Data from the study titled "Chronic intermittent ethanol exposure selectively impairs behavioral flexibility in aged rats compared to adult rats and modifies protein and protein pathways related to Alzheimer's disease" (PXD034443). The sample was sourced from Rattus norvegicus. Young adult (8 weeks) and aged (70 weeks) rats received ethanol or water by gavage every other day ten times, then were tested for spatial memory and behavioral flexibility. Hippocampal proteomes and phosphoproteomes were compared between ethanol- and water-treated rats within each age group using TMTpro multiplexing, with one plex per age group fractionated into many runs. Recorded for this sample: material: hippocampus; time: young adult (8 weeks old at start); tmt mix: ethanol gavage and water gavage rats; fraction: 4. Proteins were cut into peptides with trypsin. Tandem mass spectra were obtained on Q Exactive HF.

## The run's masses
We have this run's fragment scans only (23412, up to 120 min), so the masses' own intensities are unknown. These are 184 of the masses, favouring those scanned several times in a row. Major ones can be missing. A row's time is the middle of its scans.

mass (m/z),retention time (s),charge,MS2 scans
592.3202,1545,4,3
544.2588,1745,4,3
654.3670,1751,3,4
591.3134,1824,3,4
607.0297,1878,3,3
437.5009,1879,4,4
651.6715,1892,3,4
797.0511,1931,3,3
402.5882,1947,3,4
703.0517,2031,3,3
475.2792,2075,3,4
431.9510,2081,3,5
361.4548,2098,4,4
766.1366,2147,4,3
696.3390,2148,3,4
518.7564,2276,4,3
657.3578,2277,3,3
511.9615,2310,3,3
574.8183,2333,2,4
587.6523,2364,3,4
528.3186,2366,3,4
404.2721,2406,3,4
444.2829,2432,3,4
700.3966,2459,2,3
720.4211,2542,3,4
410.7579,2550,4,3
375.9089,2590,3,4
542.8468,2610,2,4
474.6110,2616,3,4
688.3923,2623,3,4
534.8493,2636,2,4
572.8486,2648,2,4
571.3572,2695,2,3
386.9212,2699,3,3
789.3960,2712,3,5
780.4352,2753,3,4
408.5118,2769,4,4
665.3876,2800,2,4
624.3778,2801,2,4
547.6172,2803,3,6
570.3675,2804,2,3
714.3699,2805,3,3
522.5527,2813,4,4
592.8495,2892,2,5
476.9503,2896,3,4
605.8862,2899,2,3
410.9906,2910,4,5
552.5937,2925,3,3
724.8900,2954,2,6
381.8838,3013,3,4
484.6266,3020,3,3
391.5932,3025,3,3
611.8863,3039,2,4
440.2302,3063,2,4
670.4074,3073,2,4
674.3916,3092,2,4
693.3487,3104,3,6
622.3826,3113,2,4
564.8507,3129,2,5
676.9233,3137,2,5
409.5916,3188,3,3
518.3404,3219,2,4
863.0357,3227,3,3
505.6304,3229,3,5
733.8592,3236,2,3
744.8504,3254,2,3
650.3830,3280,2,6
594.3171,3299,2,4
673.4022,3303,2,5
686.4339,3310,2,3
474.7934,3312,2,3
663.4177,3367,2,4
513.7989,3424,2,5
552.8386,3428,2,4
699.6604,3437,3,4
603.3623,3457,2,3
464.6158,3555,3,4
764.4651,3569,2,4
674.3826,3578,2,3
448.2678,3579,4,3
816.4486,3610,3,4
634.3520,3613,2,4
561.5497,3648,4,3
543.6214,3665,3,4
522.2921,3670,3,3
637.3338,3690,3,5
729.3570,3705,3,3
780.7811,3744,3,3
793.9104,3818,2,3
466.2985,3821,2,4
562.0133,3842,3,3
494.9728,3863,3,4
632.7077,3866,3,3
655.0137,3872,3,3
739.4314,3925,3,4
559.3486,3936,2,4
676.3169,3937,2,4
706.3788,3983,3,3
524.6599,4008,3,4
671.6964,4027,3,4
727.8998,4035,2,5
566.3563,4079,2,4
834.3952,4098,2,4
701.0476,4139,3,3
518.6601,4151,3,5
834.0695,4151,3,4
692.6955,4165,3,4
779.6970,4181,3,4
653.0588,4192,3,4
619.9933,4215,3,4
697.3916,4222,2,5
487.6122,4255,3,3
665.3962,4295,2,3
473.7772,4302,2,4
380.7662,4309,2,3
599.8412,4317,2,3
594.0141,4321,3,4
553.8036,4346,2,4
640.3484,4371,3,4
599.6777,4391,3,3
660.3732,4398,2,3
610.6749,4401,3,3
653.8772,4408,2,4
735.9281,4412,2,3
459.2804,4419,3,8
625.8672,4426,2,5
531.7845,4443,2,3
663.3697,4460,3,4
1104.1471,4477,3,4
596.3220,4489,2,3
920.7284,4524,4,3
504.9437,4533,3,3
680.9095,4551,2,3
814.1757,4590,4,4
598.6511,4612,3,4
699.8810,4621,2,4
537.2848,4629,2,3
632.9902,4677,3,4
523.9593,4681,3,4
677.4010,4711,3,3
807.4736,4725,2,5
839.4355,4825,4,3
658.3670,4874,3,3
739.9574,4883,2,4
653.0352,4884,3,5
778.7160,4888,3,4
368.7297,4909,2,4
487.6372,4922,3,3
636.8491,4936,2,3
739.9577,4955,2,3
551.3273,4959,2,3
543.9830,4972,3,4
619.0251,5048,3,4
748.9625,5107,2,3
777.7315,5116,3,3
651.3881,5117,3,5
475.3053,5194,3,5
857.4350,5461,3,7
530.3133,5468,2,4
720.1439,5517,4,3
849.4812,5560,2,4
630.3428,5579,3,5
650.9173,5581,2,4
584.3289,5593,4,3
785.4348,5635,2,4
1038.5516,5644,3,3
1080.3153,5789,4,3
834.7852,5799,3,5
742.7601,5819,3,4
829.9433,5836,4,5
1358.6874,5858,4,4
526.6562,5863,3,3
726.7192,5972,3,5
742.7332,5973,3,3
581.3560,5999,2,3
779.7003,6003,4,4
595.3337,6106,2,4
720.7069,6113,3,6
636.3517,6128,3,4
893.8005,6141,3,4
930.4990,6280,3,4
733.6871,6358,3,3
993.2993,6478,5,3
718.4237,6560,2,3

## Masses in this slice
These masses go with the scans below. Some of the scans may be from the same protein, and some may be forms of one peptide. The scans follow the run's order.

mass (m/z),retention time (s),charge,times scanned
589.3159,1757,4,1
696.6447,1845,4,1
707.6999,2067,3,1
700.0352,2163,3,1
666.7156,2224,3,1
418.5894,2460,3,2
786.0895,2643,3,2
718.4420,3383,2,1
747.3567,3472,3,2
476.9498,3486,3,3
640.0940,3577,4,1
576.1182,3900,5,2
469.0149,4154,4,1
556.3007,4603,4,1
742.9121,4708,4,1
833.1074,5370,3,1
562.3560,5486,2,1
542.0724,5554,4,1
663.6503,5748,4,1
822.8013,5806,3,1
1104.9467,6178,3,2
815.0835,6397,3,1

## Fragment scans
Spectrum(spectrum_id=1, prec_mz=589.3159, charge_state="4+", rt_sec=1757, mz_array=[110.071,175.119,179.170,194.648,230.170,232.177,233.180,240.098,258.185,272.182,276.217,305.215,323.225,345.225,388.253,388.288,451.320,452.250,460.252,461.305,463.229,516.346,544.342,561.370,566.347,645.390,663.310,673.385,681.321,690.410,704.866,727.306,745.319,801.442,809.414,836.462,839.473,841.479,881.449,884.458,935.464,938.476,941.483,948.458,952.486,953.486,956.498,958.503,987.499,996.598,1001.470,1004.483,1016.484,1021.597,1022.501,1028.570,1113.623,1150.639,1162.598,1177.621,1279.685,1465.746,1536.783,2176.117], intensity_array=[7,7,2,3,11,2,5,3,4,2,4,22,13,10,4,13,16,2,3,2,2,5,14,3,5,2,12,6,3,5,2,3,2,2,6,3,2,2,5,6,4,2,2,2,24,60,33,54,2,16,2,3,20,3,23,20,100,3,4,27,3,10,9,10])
Plausible peptides:
1. QK(tmtpro)EQAGEEEK(tmtpro)EDAVR - 0.90
Source protein: Sodium channel protein type 2 subunit alpha (Scn2a, P04775)
Ion assignments: 175.12 y(1); 272.18 b(2)-H2O++; 305.22 tag ion; 345.23 y(3); 460.25 y(4); 544.34 b(2)-NH3; 561.37 b(2); 673.39 b(3)-NH3; 690.41 b(3); 704.87 y(9)++; 801.44 b(4)-NH3; 1021.60 y(6); 1150.64 y(7); 1177.62 parent++; 1279.69 y(8); 1465.75 y(10); 1536.78 y(11)

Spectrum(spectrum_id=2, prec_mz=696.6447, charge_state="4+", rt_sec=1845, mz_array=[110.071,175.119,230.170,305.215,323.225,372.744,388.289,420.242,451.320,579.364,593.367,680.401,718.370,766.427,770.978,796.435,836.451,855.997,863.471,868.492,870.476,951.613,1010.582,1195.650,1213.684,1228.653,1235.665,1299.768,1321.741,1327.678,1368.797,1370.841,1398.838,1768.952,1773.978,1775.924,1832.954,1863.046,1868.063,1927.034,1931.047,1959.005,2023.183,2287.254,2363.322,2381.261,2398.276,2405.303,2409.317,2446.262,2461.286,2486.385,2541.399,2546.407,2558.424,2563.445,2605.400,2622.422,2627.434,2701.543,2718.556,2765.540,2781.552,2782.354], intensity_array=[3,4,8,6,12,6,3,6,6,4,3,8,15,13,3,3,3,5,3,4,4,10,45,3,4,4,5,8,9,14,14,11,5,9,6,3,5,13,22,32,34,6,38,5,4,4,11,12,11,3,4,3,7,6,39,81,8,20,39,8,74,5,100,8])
Plausible peptides:
1. (tmtpro)-DVK(tmtpro)PHNVM(ox)IDHEHRK(tmtpro) - 0.90
Source protein: Casein kinase II subunit alpha (Csnk2a1, P19139)
Ion assignments: 110.07 H immonium; 305.22 tag ion; 372.74 y(3)++; 420.24 b(1); 451.32 y(1); 593.37 b(5)++; 951.61 b(3); 1010.58 y(5); 1299.77 b(6); 1370.84 a(7); 1398.84 b(7); 1768.95 y(12)-CH4SO; 1773.98 b(10); 1832.95 y(12)

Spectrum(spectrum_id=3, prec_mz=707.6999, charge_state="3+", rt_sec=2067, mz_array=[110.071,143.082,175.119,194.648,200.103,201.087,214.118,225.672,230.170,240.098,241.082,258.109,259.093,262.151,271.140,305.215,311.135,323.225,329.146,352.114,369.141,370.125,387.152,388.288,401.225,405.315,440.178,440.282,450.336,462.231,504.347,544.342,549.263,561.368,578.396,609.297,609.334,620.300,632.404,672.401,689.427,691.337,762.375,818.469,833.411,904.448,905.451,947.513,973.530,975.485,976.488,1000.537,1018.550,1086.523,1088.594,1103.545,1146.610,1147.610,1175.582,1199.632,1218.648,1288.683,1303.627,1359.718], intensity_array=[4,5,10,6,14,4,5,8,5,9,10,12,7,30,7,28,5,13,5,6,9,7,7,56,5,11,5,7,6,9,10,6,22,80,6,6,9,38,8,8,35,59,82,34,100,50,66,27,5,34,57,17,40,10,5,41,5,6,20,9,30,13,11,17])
Plausible peptides:
1. K(tmtpro)QQEEAQAAAAAASAESR - 0.99
Source protein: Sodium channel protein type 2 subunit alpha (Scn2a, P04775)
Ion assignments: 143.08 int. AA; 175.12 y(1); 200.10 int. AQ; 201.09 int. EA; 214.12 int. AAA; 240.10 int. QE-H2O; 241.08 int. EE-H2O; 258.11 int. QE; 259.09 int. EE; 262.15 y(2); 271.14 int. AQA; 305.22 tag ion; 311.14 int. EAQ-H2O; 329.15 int. EAQ; 369.14 int. QEE-H2O; 387.15 int. QEE; 401.23 b(4)-NH3++; 405.32 a(1); 462.23 y(4); 544.34 b(2)-NH3; 549.26 y(5); 561.37 b(2); 620.30 y(6); 672.40 b(3)-NH3; 689.43 b(3); 691.34 y(7); 762.38 y(8); 818.47 b(4); 833.41 y(9); 904.45 y(10); 947.51 b(5); 975.49 y(11); 1000.54 b(6)-H2O; 1018.55 b(6); 1086.52 y(12)-NH3; 1103.55 y(12); 1146.61 b(7); 1147.61 b(7) isotope; 1199.63 b(8)-H2O; 1288.68 b(9); 1303.63 y(14); 1359.72 b(10)

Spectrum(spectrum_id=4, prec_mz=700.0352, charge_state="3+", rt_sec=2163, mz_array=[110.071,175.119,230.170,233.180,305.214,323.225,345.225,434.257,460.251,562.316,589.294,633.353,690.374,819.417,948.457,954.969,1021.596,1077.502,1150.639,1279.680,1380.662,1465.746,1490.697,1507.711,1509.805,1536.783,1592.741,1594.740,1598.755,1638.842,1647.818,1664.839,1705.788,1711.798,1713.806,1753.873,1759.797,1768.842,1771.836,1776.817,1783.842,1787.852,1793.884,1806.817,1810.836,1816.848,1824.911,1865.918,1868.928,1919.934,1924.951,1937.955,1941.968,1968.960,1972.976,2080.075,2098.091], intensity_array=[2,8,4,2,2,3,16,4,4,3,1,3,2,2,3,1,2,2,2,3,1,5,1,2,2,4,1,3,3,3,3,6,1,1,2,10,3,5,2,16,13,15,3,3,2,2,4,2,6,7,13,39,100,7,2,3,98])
Relative to scan 1, this peptide measures about 256.15 Da lighter. The peaks in common include that scan's y(1), y(3), y(4), y(6), y(7), y(8), y(10) and y(11). Shifted by that mass: scan 1's b(3) to 434.26 (b(1) here).
Plausible peptides:
1. (tmtpro)-EQAGEEEK(tmtpro)EDAVR - 0.99
Source protein: Sodium channel protein type 2 subunit alpha (Scn2a, P04775)
Ion assignments: 175.12 y(1); 305.21 tag ion; 345.23 y(3); 434.26 b(1); 460.25 y(4); 562.32 b(2); 589.29 y(5); 633.35 b(3); 690.37 b(4); 819.42 b(5); 948.46 b(6); 1021.60 y(6); 1077.50 b(7); 1150.64 y(7); 1279.68 y(8); 1465.75 y(10); 1509.81 b(8); 1536.78 y(11); 1638.84 b(9); 1647.82 y(12)-NH3; 1664.84 y(12); 1753.87 b(10); 1824.91 b(11); 2098.09 parent

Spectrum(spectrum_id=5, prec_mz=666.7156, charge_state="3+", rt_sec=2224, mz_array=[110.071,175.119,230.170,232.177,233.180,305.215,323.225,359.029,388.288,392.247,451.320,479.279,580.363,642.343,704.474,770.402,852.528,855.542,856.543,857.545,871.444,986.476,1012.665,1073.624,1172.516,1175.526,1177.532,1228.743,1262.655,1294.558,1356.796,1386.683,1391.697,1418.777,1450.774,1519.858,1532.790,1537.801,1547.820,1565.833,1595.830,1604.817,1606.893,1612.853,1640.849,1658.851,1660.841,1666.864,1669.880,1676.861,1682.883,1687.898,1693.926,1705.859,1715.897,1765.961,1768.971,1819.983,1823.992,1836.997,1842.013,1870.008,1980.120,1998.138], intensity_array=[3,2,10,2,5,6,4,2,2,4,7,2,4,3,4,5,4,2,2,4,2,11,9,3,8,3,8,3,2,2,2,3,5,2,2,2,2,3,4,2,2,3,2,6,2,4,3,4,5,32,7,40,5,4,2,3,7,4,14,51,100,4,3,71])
Plausible peptides:
1. (tmtpro)-SSSQEYK(tmtpro)EK(tmtpro) - 0.90
Source protein: Synaptotagmin-like protein 3 (Sytl3, E9PU77)
Ion assignments: 305.22 tag ion; 392.25 b(1); 451.32 y(1); 479.28 b(2); 580.36 y(2); 986.48 b(6); 1012.67 y(3); 1418.78 b(7); 1519.86 y(7); 1547.82 b(8); 1606.89 y(8); 1998.14 parent

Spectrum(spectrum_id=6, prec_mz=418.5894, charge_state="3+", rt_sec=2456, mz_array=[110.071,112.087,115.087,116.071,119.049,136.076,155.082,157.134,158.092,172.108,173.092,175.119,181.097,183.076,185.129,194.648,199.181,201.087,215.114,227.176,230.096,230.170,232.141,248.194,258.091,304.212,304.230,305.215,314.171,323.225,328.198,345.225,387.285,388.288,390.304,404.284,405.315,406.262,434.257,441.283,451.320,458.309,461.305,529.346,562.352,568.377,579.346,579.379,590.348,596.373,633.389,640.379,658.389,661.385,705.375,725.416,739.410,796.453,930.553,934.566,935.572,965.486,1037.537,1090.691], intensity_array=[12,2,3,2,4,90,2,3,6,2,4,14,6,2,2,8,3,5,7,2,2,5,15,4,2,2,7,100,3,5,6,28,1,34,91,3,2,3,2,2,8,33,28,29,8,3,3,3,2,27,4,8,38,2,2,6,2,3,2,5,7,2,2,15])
Plausible peptides:
1. YK(tmtpro)EALLGR - 0.99
Source protein: Rho GDP-dissociation inhibitor 1 (Arhgdia, Q5XI73)
Ion assignments: 112.09 R-NH3 immonium; 136.08 Y immonium; 157.13 int. AL-CO; 158.09 y(1)-NH3; 173.09 int. EA-CO; 175.12 y(1); 183.08 int. EA-H2O; 185.13 int. AL; 199.18 int. LL-CO; 201.09 int. EA; 215.11 y(2)-NH3; 227.18 int. LL; 232.14 y(2); 305.22 tag ion; 314.17 int. EAL; 328.20 y(3)-NH3; 345.23 y(3); 441.28 y(4)-NH3; 458.31 y(4); 529.35 y(5); 562.35 int. K(tmtpro)E; 568.38 a(2); 579.35 b(2)-NH3; 596.37 b(2); 633.39 int. K(tmtpro)EA; 640.38 y(6)-H2O; 658.39 y(6); 725.42 b(3); 796.45 b(4); 1090.69 y(7)

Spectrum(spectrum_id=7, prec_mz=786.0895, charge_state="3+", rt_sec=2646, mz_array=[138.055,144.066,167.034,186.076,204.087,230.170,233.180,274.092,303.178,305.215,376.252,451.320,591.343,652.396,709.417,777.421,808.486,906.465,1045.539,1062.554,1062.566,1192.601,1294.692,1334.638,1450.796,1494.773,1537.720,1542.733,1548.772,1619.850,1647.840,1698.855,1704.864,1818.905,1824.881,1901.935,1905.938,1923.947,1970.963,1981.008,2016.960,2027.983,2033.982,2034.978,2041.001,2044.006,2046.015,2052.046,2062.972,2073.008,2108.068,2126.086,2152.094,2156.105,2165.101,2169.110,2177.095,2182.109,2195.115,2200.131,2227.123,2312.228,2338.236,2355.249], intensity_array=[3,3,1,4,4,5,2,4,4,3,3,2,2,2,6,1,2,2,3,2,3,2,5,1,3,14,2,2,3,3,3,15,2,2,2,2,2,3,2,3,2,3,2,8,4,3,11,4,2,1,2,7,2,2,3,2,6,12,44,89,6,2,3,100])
Plausible peptides:
1. (tmtpro)-ASQWERPSGGSTVGGGSK(tmtpro) - 0.90
Source protein: Peptidyl-prolyl cis-trans isomerase (Pin1, B0BNL2)
Ion assignments: 305.22 tag ion; 376.25 b(1); 451.32 y(1); 591.34 b(3); 652.40 y(4); 709.42 y(5); 777.42 b(4); 808.49 y(6); 906.47 b(5); 1045.54 b(6)-NH3; 1062.57 b(6); 1294.69 y(12); 1450.80 y(13); 1548.77 b(12); 1619.85 a(13); 1647.84 b(13); 1704.86 b(14); 1818.91 b(16); 1905.94 b(17); 1981.01 y(17)

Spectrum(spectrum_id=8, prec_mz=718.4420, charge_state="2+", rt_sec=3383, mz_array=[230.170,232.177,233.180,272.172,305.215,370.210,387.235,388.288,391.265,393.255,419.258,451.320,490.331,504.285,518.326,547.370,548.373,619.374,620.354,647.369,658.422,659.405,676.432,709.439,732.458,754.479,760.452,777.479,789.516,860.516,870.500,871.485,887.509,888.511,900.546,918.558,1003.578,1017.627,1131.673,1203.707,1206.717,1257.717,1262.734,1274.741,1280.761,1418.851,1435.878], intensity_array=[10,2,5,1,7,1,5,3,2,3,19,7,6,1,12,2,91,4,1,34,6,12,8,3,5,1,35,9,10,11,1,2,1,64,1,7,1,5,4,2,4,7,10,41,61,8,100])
Plausible peptides:
1. (tmtpro)-NVELQPK(tmtpro) - 0.99
Source protein: Sodium channel protein type 2 subunit alpha (Scn2a, P04775) (or a close relative)
Ion assignments: 305.22 tag ion; 391.27 a(1); 419.26 b(1); 451.32 y(1); 490.33 a(2); 518.33 b(2); 548.37 y(2); 619.37 a(3); 647.37 b(3); 658.42 y(3)-H2O; 659.41 y(3)-NH3; 676.43 y(3); 709.44 parent-H2O++; 732.46 a(4); 760.45 b(4); 789.52 y(4); 860.52 a(5); 870.50 b(5)-H2O; 871.49 b(5)-NH3; 888.51 b(5); 900.55 y(5)-H2O; 918.56 y(5); 1017.63 y(6); 1435.88 parent

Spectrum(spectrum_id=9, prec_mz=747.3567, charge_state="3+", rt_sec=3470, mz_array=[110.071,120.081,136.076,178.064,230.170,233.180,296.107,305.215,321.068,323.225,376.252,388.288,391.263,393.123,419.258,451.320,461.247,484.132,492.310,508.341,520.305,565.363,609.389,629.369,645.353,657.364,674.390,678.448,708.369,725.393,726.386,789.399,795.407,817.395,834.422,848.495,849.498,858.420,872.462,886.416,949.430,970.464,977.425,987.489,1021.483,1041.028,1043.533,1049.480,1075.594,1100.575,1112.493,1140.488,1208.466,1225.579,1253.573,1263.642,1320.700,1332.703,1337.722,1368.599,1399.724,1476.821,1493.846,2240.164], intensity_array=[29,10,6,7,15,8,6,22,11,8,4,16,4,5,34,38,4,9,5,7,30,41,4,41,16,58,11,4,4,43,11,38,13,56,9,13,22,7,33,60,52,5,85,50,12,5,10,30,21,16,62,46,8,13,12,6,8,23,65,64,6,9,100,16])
Plausible peptides:
1. (tmtpro)-NTHC(cam)C(cam)YIDFC(cam)NK(tmtpro) - 0.99
Source protein: Activin receptor type-1B (Acvr1b, P80202)
Ion assignments: 110.07 H immonium; 120.08 F immonium; 136.08 Y immonium; 305.22 tag ion; 321.07 int. C(cam)C(cam); 391.26 a(1); 419.26 b(1); 451.32 y(1); 484.13 int. C(cam)C(cam)Y; 492.31 a(2); 520.31 b(2); 565.36 y(2); 629.37 a(3); 657.36 b(3); 708.37 y(3)-NH3; 725.39 y(3); 789.40 a(4); 817.40 b(4); 872.46 y(4); 949.43 a(5); 970.46 y(5)-NH3; 977.43 b(5); 987.49 y(5); 1100.58 y(6); 1112.49 a(6); 1140.49 b(6); 1225.58 a(7); 1253.57 b(7); 1263.64 y(7); 1368.60 b(8)

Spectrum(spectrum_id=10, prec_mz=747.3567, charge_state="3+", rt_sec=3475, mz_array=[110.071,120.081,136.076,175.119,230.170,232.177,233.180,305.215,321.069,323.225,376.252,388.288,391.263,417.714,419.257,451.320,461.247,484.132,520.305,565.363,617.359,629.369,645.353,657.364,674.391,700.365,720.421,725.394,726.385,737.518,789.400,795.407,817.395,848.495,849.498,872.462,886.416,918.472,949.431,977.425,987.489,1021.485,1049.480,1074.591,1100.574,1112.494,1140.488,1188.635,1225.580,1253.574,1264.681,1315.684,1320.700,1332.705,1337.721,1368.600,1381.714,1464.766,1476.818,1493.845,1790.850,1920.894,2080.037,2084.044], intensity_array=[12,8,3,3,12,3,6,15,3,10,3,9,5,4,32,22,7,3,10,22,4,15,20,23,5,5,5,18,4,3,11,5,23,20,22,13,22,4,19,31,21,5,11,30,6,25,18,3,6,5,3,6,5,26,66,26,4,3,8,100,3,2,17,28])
Same precursor as scan 9 and at about the same time. Shared peaks include that scan's b(7), b(8), y(1), y(2), y(3), y(4), y(5) and y(6).
Plausible peptides:
1. (tmtpro)-NTHC(cam)C(cam)YIDFC(cam)NK(tmtpro) - 0.99
Source protein: Activin receptor type-1B (Acvr1b, P80202)
Ion assignments: 110.07 H immonium; 120.08 F immonium; 136.08 Y immonium; 305.22 tag ion; 391.26 a(1); 419.26 b(1); 451.32 y(1); 484.13 int. C(cam)C(cam)Y; 520.31 b(2); 565.36 y(2); 629.37 a(3); 657.36 b(3); 725.39 y(3); 789.40 a(4); 817.40 b(4); 872.46 y(4); 949.43 a(5); 977.43 b(5); 987.49 y(5); 1100.57 y(6); 1112.49 a(6); 1140.49 b(6); 1225.58 a(7); 1253.57 b(7); 1368.60 b(8)

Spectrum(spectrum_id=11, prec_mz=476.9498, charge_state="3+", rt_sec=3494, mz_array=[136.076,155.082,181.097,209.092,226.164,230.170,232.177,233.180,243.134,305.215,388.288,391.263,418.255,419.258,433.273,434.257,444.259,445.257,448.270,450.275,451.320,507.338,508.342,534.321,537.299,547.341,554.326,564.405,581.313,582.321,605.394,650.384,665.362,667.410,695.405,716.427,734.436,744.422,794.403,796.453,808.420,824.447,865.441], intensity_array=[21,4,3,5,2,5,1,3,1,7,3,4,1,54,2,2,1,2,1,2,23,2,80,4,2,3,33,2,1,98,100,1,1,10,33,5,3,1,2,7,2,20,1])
Plausible peptides:
1. (tmtpro)-NYLEPGK(tmtpro) - 0.99
Source protein: Sarcoplasmic/endoplasmic reticulum calcium ATPase 2 (Atp2a2, P11507)
Ion assignments: 136.08 Y immonium; 155.08 int. PG; 226.16 y(1)++; 243.13 int. LE; 305.22 tag ion; 391.26 a(1); 419.26 b(1); 451.32 y(1); 508.34 y(2); 554.33 a(2); 582.32 b(2); 605.39 y(3); 667.41 a(3); 695.41 b(3); 716.43 y(4)-H2O; 734.44 y(4); 796.45 a(4); 824.45 b(4)

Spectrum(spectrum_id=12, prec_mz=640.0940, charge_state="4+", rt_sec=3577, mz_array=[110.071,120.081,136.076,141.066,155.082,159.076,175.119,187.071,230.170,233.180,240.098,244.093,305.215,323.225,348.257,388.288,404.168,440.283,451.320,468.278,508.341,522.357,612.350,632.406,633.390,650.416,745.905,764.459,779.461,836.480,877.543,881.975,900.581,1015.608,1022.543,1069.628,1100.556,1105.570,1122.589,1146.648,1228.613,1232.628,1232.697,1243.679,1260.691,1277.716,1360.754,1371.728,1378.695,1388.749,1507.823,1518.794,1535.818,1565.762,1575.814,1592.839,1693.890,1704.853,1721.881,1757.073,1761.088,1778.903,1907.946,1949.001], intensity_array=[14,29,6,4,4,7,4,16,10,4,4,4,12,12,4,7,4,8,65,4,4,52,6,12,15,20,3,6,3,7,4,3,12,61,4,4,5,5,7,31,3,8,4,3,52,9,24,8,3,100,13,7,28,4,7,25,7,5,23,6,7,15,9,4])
Plausible peptides:
1. (tmtpro)-YK(tmtpro)DMNQFGEGEQAK(tmtpro) - 0.99
Source protein: Vigilin (Hdlbp, Q9Z1A6)
Ion assignments: 120.08 F immonium; 136.08 Y immonium; 159.08 int. GE-CO; 187.07 int. GE; 244.09 int. GEG; 305.22 tag ion; 440.28 a(1); 451.32 y(1); 468.28 b(1); 522.36 y(2); 632.41 y(3)-H2O; 633.39 y(3)-NH3; 650.42 y(3); 779.46 y(4); 836.48 y(5); 900.58 b(2); 1015.61 b(3); 1022.54 y(7); 1146.65 b(4); 1232.70 a(5); 1260.69 b(5); 1360.75 a(6); 1371.73 b(6)-NH3; 1388.75 b(6); 1507.82 a(7); 1518.79 b(7)-NH3; 1535.82 b(7); 1575.81 b(8)-NH3; 1592.84 b(8); 1693.89 a(9); 1704.85 b(9)-NH3; 1721.88 b(9); 1778.90 b(10); 1907.95 b(11)

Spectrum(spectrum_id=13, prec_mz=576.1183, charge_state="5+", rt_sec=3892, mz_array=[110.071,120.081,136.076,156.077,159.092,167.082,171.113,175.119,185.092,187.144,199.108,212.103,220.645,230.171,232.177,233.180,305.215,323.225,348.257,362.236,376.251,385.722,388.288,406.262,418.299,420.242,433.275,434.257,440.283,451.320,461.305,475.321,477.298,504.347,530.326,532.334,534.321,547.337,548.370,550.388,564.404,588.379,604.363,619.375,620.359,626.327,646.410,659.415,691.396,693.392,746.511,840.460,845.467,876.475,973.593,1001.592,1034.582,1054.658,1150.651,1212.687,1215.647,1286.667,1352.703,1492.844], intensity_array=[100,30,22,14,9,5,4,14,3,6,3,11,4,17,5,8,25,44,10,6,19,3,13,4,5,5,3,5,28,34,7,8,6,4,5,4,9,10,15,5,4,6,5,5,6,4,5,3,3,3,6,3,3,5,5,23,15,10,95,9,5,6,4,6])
Plausible peptides: no reliable match

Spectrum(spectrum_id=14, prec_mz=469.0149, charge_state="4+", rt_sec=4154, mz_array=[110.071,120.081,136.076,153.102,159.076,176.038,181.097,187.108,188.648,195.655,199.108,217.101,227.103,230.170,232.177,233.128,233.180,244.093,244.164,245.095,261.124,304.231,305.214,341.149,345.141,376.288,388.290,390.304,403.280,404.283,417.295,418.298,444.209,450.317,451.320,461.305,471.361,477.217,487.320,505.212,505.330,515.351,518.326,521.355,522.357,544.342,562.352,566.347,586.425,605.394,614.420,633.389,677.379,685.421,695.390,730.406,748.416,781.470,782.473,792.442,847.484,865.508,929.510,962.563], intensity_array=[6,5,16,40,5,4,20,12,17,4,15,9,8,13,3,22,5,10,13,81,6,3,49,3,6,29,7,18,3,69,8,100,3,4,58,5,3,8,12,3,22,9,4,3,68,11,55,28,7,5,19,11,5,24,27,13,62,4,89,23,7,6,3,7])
Plausible peptides:
1. (tmtpro)-VTGADVPM(ox)PYAK(tmtpro) - 0.99
Source protein: Pyruvate dehydrogenase E1 component subunit beta, mitochondrial (Pdhb, P49432)
Ion assignments: 136.08 Y immonium; 159.08 int. TG; 217.10 int. PM(ox)-CO; 233.13 int. PY-CO; 244.09 int. GAD; 245.10 int. PM(ox); 261.12 int. PY; 305.21 tag ion; 345.14 int. TGAD; 376.29 a(1); 404.28 b(1); 451.32 y(1); 487.32 b(2)-H2O; 505.21 int. PM(ox)PY; 505.33 b(2); 522.36 y(2); 544.34 b(3)-H2O; 562.35 b(3); 605.39 a(4); 633.39 b(4); 685.42 y(3); 730.41 b(5)-H2O; 748.42 b(5); 782.47 y(4); 847.48 b(6); 865.51 y(5)-CH4SO; 929.51 y(5); 962.56 y(6)-CH4SO

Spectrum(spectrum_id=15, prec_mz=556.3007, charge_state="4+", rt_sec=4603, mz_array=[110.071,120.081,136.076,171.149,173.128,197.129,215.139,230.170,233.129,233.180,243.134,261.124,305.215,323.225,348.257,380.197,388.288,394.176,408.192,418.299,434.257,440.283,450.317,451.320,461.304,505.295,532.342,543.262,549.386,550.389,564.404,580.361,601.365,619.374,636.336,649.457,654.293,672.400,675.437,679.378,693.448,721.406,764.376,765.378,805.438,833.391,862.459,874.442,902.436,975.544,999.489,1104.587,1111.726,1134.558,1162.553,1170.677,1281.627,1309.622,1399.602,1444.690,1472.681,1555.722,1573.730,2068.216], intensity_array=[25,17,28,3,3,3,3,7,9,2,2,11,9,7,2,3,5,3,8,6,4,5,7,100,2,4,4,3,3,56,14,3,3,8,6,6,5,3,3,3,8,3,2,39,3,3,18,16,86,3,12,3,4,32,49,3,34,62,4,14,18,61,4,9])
Plausible peptides:
1. (tmtpro)-EAMEHPYFYTVVK(tmtpro) - 0.99
Source protein: Casein kinase II subunit alpha (Csnk2a1, P19139)
Ion assignments: 110.07 H immonium; 120.08 F immonium; 136.08 Y immonium; 233.13 int. PY-CO; 261.12 int. PY; 305.22 tag ion; 408.19 int. PYF; 434.26 b(1); 451.32 y(1); 505.30 b(2); 550.39 y(2); 636.34 b(3); 649.46 y(3); 765.38 b(4); 874.44 a(5); 902.44 b(5); 999.49 b(6); 1134.56 a(7); 1162.55 b(7); 1281.63 a(8); 1309.62 b(8); 1444.69 a(9); 1472.68 b(9); 1555.72 b(10)-H2O; 1573.73 b(10)

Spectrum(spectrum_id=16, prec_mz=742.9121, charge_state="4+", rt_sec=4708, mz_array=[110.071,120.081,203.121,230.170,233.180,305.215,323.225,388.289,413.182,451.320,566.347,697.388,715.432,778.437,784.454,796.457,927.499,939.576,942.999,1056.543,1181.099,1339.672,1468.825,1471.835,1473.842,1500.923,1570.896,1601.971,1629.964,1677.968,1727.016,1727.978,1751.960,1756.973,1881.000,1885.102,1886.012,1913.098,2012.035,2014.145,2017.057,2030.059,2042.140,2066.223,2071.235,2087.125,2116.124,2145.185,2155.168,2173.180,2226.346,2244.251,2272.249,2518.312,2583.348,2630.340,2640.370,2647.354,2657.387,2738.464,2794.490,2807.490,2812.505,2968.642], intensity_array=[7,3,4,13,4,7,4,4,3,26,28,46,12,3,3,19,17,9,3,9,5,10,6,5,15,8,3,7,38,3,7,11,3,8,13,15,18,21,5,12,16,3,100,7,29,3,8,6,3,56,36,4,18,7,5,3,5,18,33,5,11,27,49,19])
Plausible peptides:
1. (tmtpro)-SK(tmtpro)DK(tmtpro)EEPWEMVMDK(tmtpro) - 0.99
Source protein: StAR-related lipid transfer domain containing 7 (Stard7, D3ZXY9)
Ion assignments: 305.22 tag ion; 413.18 int. EPW; 451.32 y(1); 566.35 y(2); 697.39 y(3); 796.46 y(4); 927.50 y(5); 939.58 b(3); 1056.54 y(6); 1339.67 y(8); 1500.92 b(5); 1601.97 a(6); 1629.96 b(6); 1727.02 b(7); 1885.10 a(8); 1913.10 b(8); 2012.04 y(11)-H2O; 2014.15 a(9); 2030.06 y(11); 2042.14 b(9); 2145.19 a(10); 2155.17 b(10)-H2O; 2173.18 b(10); 2244.25 a(11); 2272.25 b(11); 2518.31 b(13); 2968.64 parent

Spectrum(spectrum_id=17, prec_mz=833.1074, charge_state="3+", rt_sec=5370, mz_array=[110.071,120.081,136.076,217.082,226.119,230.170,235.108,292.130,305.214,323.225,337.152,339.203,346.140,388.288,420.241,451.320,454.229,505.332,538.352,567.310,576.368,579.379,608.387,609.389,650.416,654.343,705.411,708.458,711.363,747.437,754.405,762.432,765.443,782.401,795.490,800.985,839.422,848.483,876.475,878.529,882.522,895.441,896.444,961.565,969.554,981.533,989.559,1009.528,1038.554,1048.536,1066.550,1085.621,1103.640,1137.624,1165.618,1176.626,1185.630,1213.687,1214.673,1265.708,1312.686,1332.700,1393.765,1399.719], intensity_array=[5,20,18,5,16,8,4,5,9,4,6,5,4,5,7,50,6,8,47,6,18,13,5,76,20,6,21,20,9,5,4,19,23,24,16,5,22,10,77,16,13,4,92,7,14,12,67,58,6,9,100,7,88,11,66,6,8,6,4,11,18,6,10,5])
Plausible peptides:
1. (tmtpro)-DFSGAGGIGVFSESSSVASK(tmtpro) - 0.99
Source protein: Sodium channel protein type 2 subunit alpha (Scn2a, P04775)
Ion assignments: 120.08 F immonium; 217.08 int. SE; 235.11 int. FS; 292.13 int. FSG; 305.21 tag ion; 420.24 b(1); 451.32 y(1); 538.35 y(2); 567.31 b(2); 609.39 y(3); 654.34 b(3); 708.46 y(4); 711.36 b(4); 754.41 a(5); 782.40 b(5); 795.49 y(5); 839.42 b(6); 882.52 y(6); 896.44 b(7); 969.55 y(7); 981.53 a(8); 1009.53 b(8); 1038.55 a(9); 1048.54 b(9)-H2O; 1066.55 b(9); 1137.62 a(10); 1165.62 b(10); 1185.63 y(9); 1312.69 b(11); 1332.70 y(10); 1399.72 b(12)
Likely interfering peptide: (tmtpro)-SLAEGNLLYQPQLDAQK(tmtpro), 3+, precursor 832.80. Ions: 505.33 b(2); 576.37 b(3); 579.38 y(2); 650.42 y(3); 705.41 b(4); 762.43 b(5); 765.44 y(4); 876.48 b(6); 878.53 y(5); 989.56 b(7); 1103.64 y(7); 1265.71 b(9); 1393.77 b(10)

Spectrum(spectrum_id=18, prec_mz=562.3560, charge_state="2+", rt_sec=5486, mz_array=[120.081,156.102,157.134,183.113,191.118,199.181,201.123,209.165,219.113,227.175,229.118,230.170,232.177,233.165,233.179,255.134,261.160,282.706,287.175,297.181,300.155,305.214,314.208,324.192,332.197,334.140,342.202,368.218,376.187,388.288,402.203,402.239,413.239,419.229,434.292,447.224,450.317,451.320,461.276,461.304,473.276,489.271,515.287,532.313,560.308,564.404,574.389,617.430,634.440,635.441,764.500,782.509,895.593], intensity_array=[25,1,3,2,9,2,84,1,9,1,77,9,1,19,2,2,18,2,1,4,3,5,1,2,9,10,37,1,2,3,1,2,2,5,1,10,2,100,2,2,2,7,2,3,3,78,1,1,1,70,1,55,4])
Plausible peptides:
1. DIIFAIK(tmtpro) - 0.95
Source protein: Pyruvate dehydrogenase E1 component subunit beta, mitochondrial (Pdhb, P49432)
Ion assignments: 120.08 F immonium; 191.12 int. FA-CO; 199.18 int. II-CO; 201.12 a(2); 219.11 int. FA; 227.18 int. II; 229.12 b(2); 233.17 int. IF-CO; 261.16 int. IF; 305.21 tag ion; 314.21 a(3); 324.19 b(3)-H2O; 332.20 int. IFA; 342.20 b(3); 434.29 y(1)-NH3; 451.32 y(1); 461.28 a(4); 489.27 b(4); 532.31 a(5); 560.31 b(5); 564.40 y(2); 617.43 y(3)-H2O; 635.44 y(3); 764.50 y(4)-H2O; 782.51 y(4); 895.59 y(5)

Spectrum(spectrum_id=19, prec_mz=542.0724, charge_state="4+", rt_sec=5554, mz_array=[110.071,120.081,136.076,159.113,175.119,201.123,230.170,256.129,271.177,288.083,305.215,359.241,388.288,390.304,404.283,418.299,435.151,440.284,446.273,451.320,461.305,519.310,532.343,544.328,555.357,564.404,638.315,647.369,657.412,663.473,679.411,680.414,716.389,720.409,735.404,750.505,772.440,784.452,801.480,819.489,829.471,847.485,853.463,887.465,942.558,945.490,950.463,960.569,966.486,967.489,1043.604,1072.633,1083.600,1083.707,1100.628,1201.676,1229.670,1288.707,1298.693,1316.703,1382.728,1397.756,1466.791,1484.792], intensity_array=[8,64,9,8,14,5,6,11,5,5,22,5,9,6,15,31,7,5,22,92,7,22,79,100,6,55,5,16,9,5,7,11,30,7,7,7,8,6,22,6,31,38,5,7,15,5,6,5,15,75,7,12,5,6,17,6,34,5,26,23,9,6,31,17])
Plausible peptides: unknown

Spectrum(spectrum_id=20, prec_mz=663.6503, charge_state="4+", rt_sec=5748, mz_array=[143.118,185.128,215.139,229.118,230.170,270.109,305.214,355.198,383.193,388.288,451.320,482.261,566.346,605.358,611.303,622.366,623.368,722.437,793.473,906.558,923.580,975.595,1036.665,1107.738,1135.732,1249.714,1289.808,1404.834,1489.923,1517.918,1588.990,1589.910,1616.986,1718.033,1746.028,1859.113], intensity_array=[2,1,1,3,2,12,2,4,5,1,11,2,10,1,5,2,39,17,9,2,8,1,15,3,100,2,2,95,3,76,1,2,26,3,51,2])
Plausible peptides:
1. (tmtpro)-AK(tmtpro)DIVPGDIVEIAVGDK(tmtpro) - 0.99
Source protein: Sarcoplasmic/endoplasmic reticulum calcium ATPase 2 (Atp2a2, P11507)
Ion assignments: 185.13 int. IA; 229.12 int. DI; 270.11 int. PGD; 305.21 tag ion; 383.19 int. PGDI; 451.32 y(1); 482.26 int. PGDIV; 566.35 y(2); 605.36 y(3)-H2O; 611.30 int. PGDIVE; 623.37 y(3); 722.44 y(4); 793.47 y(5); 906.56 y(6); 923.58 b(3); 1036.67 b(4); 1107.74 a(5); 1135.73 b(5); 1289.81 b(7); 1404.83 b(8); 1489.92 a(9); 1517.92 b(9); 1588.99 a(10); 1616.99 b(10); 1718.03 a(11); 1746.03 b(11); 1859.11 b(12)

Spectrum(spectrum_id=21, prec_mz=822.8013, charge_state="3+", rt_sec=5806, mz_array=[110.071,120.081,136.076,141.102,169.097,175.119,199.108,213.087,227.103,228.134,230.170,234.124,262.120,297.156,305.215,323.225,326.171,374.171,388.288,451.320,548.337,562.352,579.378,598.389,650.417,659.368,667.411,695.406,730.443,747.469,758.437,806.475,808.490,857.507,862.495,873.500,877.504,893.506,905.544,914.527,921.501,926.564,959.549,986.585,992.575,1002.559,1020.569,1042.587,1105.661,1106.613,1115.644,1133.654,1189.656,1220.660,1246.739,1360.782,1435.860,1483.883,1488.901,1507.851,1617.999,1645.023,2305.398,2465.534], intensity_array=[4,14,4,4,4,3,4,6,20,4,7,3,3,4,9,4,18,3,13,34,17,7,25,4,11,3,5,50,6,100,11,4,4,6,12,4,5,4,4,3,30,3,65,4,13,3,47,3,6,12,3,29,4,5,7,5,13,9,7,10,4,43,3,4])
Plausible peptides:
1. DK(tmtpro)FPEVIINFPDPAQK(tmtpro) - 0.99
Source protein: Vigilin (Hdlbp, Q9Z1A6)
Ion assignments: 120.08 F immonium; 141.10 int. PA-CO; 169.10 int. PA; 199.11 int. PE-CO; 213.09 int. PD; 227.10 int. PE; 228.13 int. IN; 234.12 int. NF-CO; 262.12 int. NF; 297.16 int. PAQ; 305.22 tag ion; 326.17 int. PEV; 374.17 int. FPE; 451.32 y(1); 548.34 b(2); 562.35 y(2)-NH3; 579.38 y(2); 650.42 y(3); 667.41 a(3); 695.41 b(3); 730.44 y(4)-NH3; 747.47 y(4); 806.48 int. K(tmtpro)FPE; 862.50 y(5); 893.51 a(5); 921.50 b(5); 959.55 y(6); 992.58 a(6); 1002.56 b(6)-H2O; 1020.57 b(6); 1105.66 a(7); 1106.61 y(7); 1115.64 b(7)-H2O; 1133.65 b(7); 1220.66 y(8); 1246.74 b(8); 1360.78 b(9); 1507.85 b(10)

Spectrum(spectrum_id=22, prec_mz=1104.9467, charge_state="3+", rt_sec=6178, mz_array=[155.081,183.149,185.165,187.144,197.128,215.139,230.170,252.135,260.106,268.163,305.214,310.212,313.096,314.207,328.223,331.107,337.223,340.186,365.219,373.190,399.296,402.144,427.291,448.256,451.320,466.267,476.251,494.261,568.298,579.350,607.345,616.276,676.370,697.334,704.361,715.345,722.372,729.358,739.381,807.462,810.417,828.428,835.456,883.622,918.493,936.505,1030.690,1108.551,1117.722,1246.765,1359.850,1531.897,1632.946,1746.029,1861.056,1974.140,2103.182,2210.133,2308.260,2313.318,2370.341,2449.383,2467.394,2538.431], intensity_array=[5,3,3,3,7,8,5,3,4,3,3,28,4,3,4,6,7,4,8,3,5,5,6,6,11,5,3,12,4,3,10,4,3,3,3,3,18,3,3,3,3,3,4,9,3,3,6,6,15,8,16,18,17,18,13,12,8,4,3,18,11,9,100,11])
Plausible peptides:
1. LTLVC(cam)STAPGPLELDLTGDLESFK(tmtpro)K(tmtpro) - 0.99
Source protein: Rho GDP-dissociation inhibitor 1 (Arhgdia, Q5XI73)
Ion assignments: 155.08 int. PG; 187.14 a(2); 197.13 b(2)-H2O; 215.14 b(2); 252.14 int. PGP; 260.11 int. VC(cam); 268.16 int. GPL; 305.21 tag ion; 310.21 b(3)-H2O; 314.21 int. TLV; 328.22 b(3); 340.19 int. PLE; 365.22 int. PGPL; 373.19 int. LVC(cam); 399.30 a(4); 427.29 b(4); 451.32 y(1); 494.26 int. PGPLE; 568.30 int. PLELD; 607.35 int. PGPLEL; 828.43 b(8)-H2O; 883.62 y(2); 1030.69 y(3); 1117.72 y(4); 1246.77 y(5); 1359.85 y(6); 1531.90 y(8); 1632.95 y(9); 1746.03 y(10); 1861.06 y(11); 1974.14 y(12); 2103.18 y(13); 2313.32 y(15); 2370.34 y(16); 2449.38 y(17)-H2O; 2467.39 y(17); 2538.43 y(18)

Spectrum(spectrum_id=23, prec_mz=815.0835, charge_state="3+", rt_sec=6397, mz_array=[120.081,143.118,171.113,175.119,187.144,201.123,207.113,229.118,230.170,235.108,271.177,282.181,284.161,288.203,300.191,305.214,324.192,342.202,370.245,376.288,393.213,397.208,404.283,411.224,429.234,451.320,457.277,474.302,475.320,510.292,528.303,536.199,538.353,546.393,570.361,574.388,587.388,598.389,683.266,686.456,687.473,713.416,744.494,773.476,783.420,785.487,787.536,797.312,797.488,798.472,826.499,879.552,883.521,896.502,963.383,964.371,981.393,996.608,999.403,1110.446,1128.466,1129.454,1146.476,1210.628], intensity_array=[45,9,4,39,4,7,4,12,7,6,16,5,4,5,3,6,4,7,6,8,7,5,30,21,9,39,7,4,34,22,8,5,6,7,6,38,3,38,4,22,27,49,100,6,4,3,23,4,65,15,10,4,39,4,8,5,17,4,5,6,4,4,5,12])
Plausible peptides:
1. FSEDAFNSTFISTIGIDFK(tmtpro) - 0.99
Source protein: Ras-related protein Rab-8A (Rab8a, P35280)
Ion assignments: 120.08 F immonium; 207.11 a(2); 235.11 b(2); 305.21 tag ion; 451.32 y(1); 598.39 y(2); 713.42 y(3); 826.50 y(4); 883.52 y(5); 981.39 b(9)-H2O; 996.61 y(6); 999.40 b(9); 1128.47 b(10)-H2O; 1129.45 b(10)-NH3; 1146.48 b(10)

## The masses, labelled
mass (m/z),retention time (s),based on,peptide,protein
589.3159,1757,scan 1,QK(tmtpro)EQAGEEEK(tmtpro)EDAVR,Scn2a
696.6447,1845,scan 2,(tmtpro)-DVK(tmtpro)PHNVM(ox)IDHEHRK(tmtpro),Csnk2a1
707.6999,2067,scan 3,K(tmtpro)QQEEAQAAAAAASAESR,Scn2a
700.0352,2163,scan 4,(tmtpro)-EQAGEEEK(tmtpro)EDAVR,Scn2a
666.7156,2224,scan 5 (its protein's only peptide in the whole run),(tmtpro)-SSSQEYK(tmtpro)EK(tmtpro),Sytl3 (rests on one peptide)
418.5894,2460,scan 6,YK(tmtpro)EALLGR,Arhgdia
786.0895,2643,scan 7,(tmtpro)-ASQWERPSGGSTVGGGSK(tmtpro),Pin1
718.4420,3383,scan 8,(tmtpro)-NVELQPK(tmtpro),Scn2a (or a close relative)
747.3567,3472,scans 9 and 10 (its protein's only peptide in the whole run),(tmtpro)-NTHC(cam)C(cam)YIDFC(cam)NK(tmtpro),Acvr1b (rests on one peptide)
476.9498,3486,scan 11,(tmtpro)-NYLEPGK(tmtpro),Atp2a2
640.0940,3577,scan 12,(tmtpro)-YK(tmtpro)DMNQFGEGEQAK(tmtpro),Hdlbp
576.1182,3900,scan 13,unassigned,-
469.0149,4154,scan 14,(tmtpro)-VTGADVPM(ox)PYAK(tmtpro),Pdhb
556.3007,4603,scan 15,(tmtpro)-EAMEHPYFYTVVK(tmtpro),Csnk2a1
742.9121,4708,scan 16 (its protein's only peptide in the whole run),(tmtpro)-SK(tmtpro)DK(tmtpro)EEPWEMVMDK(tmtpro),Stard7 (rests on one peptide)
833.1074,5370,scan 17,(tmtpro)-DFSGAGGIGVFSESSSVASK(tmtpro),Scn2a
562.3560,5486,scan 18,DIIFAIK(tmtpro),Pdhb
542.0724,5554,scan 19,unassigned,-
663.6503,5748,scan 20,(tmtpro)-AK(tmtpro)DIVPGDIVEIAVGDK(tmtpro),Atp2a2
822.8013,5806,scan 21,DK(tmtpro)FPEVIINFPDPAQK(tmtpro),Hdlbp
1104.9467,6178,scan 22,LTLVC(cam)STAPGPLELDLTGDLESFK(tmtpro)K(tmtpro),Arhgdia
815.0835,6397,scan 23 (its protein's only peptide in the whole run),FSEDAFNSTFISTIGIDFK(tmtpro),Rab8a (rests on one peptide)

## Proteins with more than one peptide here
- Scans 1, 3, 4, 8 and 17: 5 peptides of Sodium channel protein type 2 subunit alpha (Scn2a, P04775). These scans cover residues 455-492, 510-524 and 1436-1442 of its 2005 residues. 1 of the peptides could also come from a close relative.
- Scans 2 and 15: 2 peptides of Casein kinase II subunit alpha (Csnk2a1, P19139). These scans cover residues 156-170 and 317-329 of its 391 residues.
- Scans 6 and 22: 2 peptides of Rho GDP-dissociation inhibitor 1 (Arhgdia, Q5XI73). These scans cover residues 51-58 and 75-99 of its 204 residues.
- Scans 11 and 20: 2 peptides of Sarcoplasmic/endoplasmic reticulum calcium ATPase 2 (Atp2a2, P11507). These scans cover residues 142-158 and 989-995 of its 1043 residues.
- Scans 12 and 21: 2 peptides of Vigilin (Hdlbp, Q9Z1A6). These scans cover residues 89-102 and 535-550 of its 1268 residues.
- Scans 14 and 18: 2 peptides of Pyruvate dehydrogenase E1 component subunit beta, mitochondrial (Pdhb, P49432). These scans cover residues 325-336 and 348-354 of its 359 residues.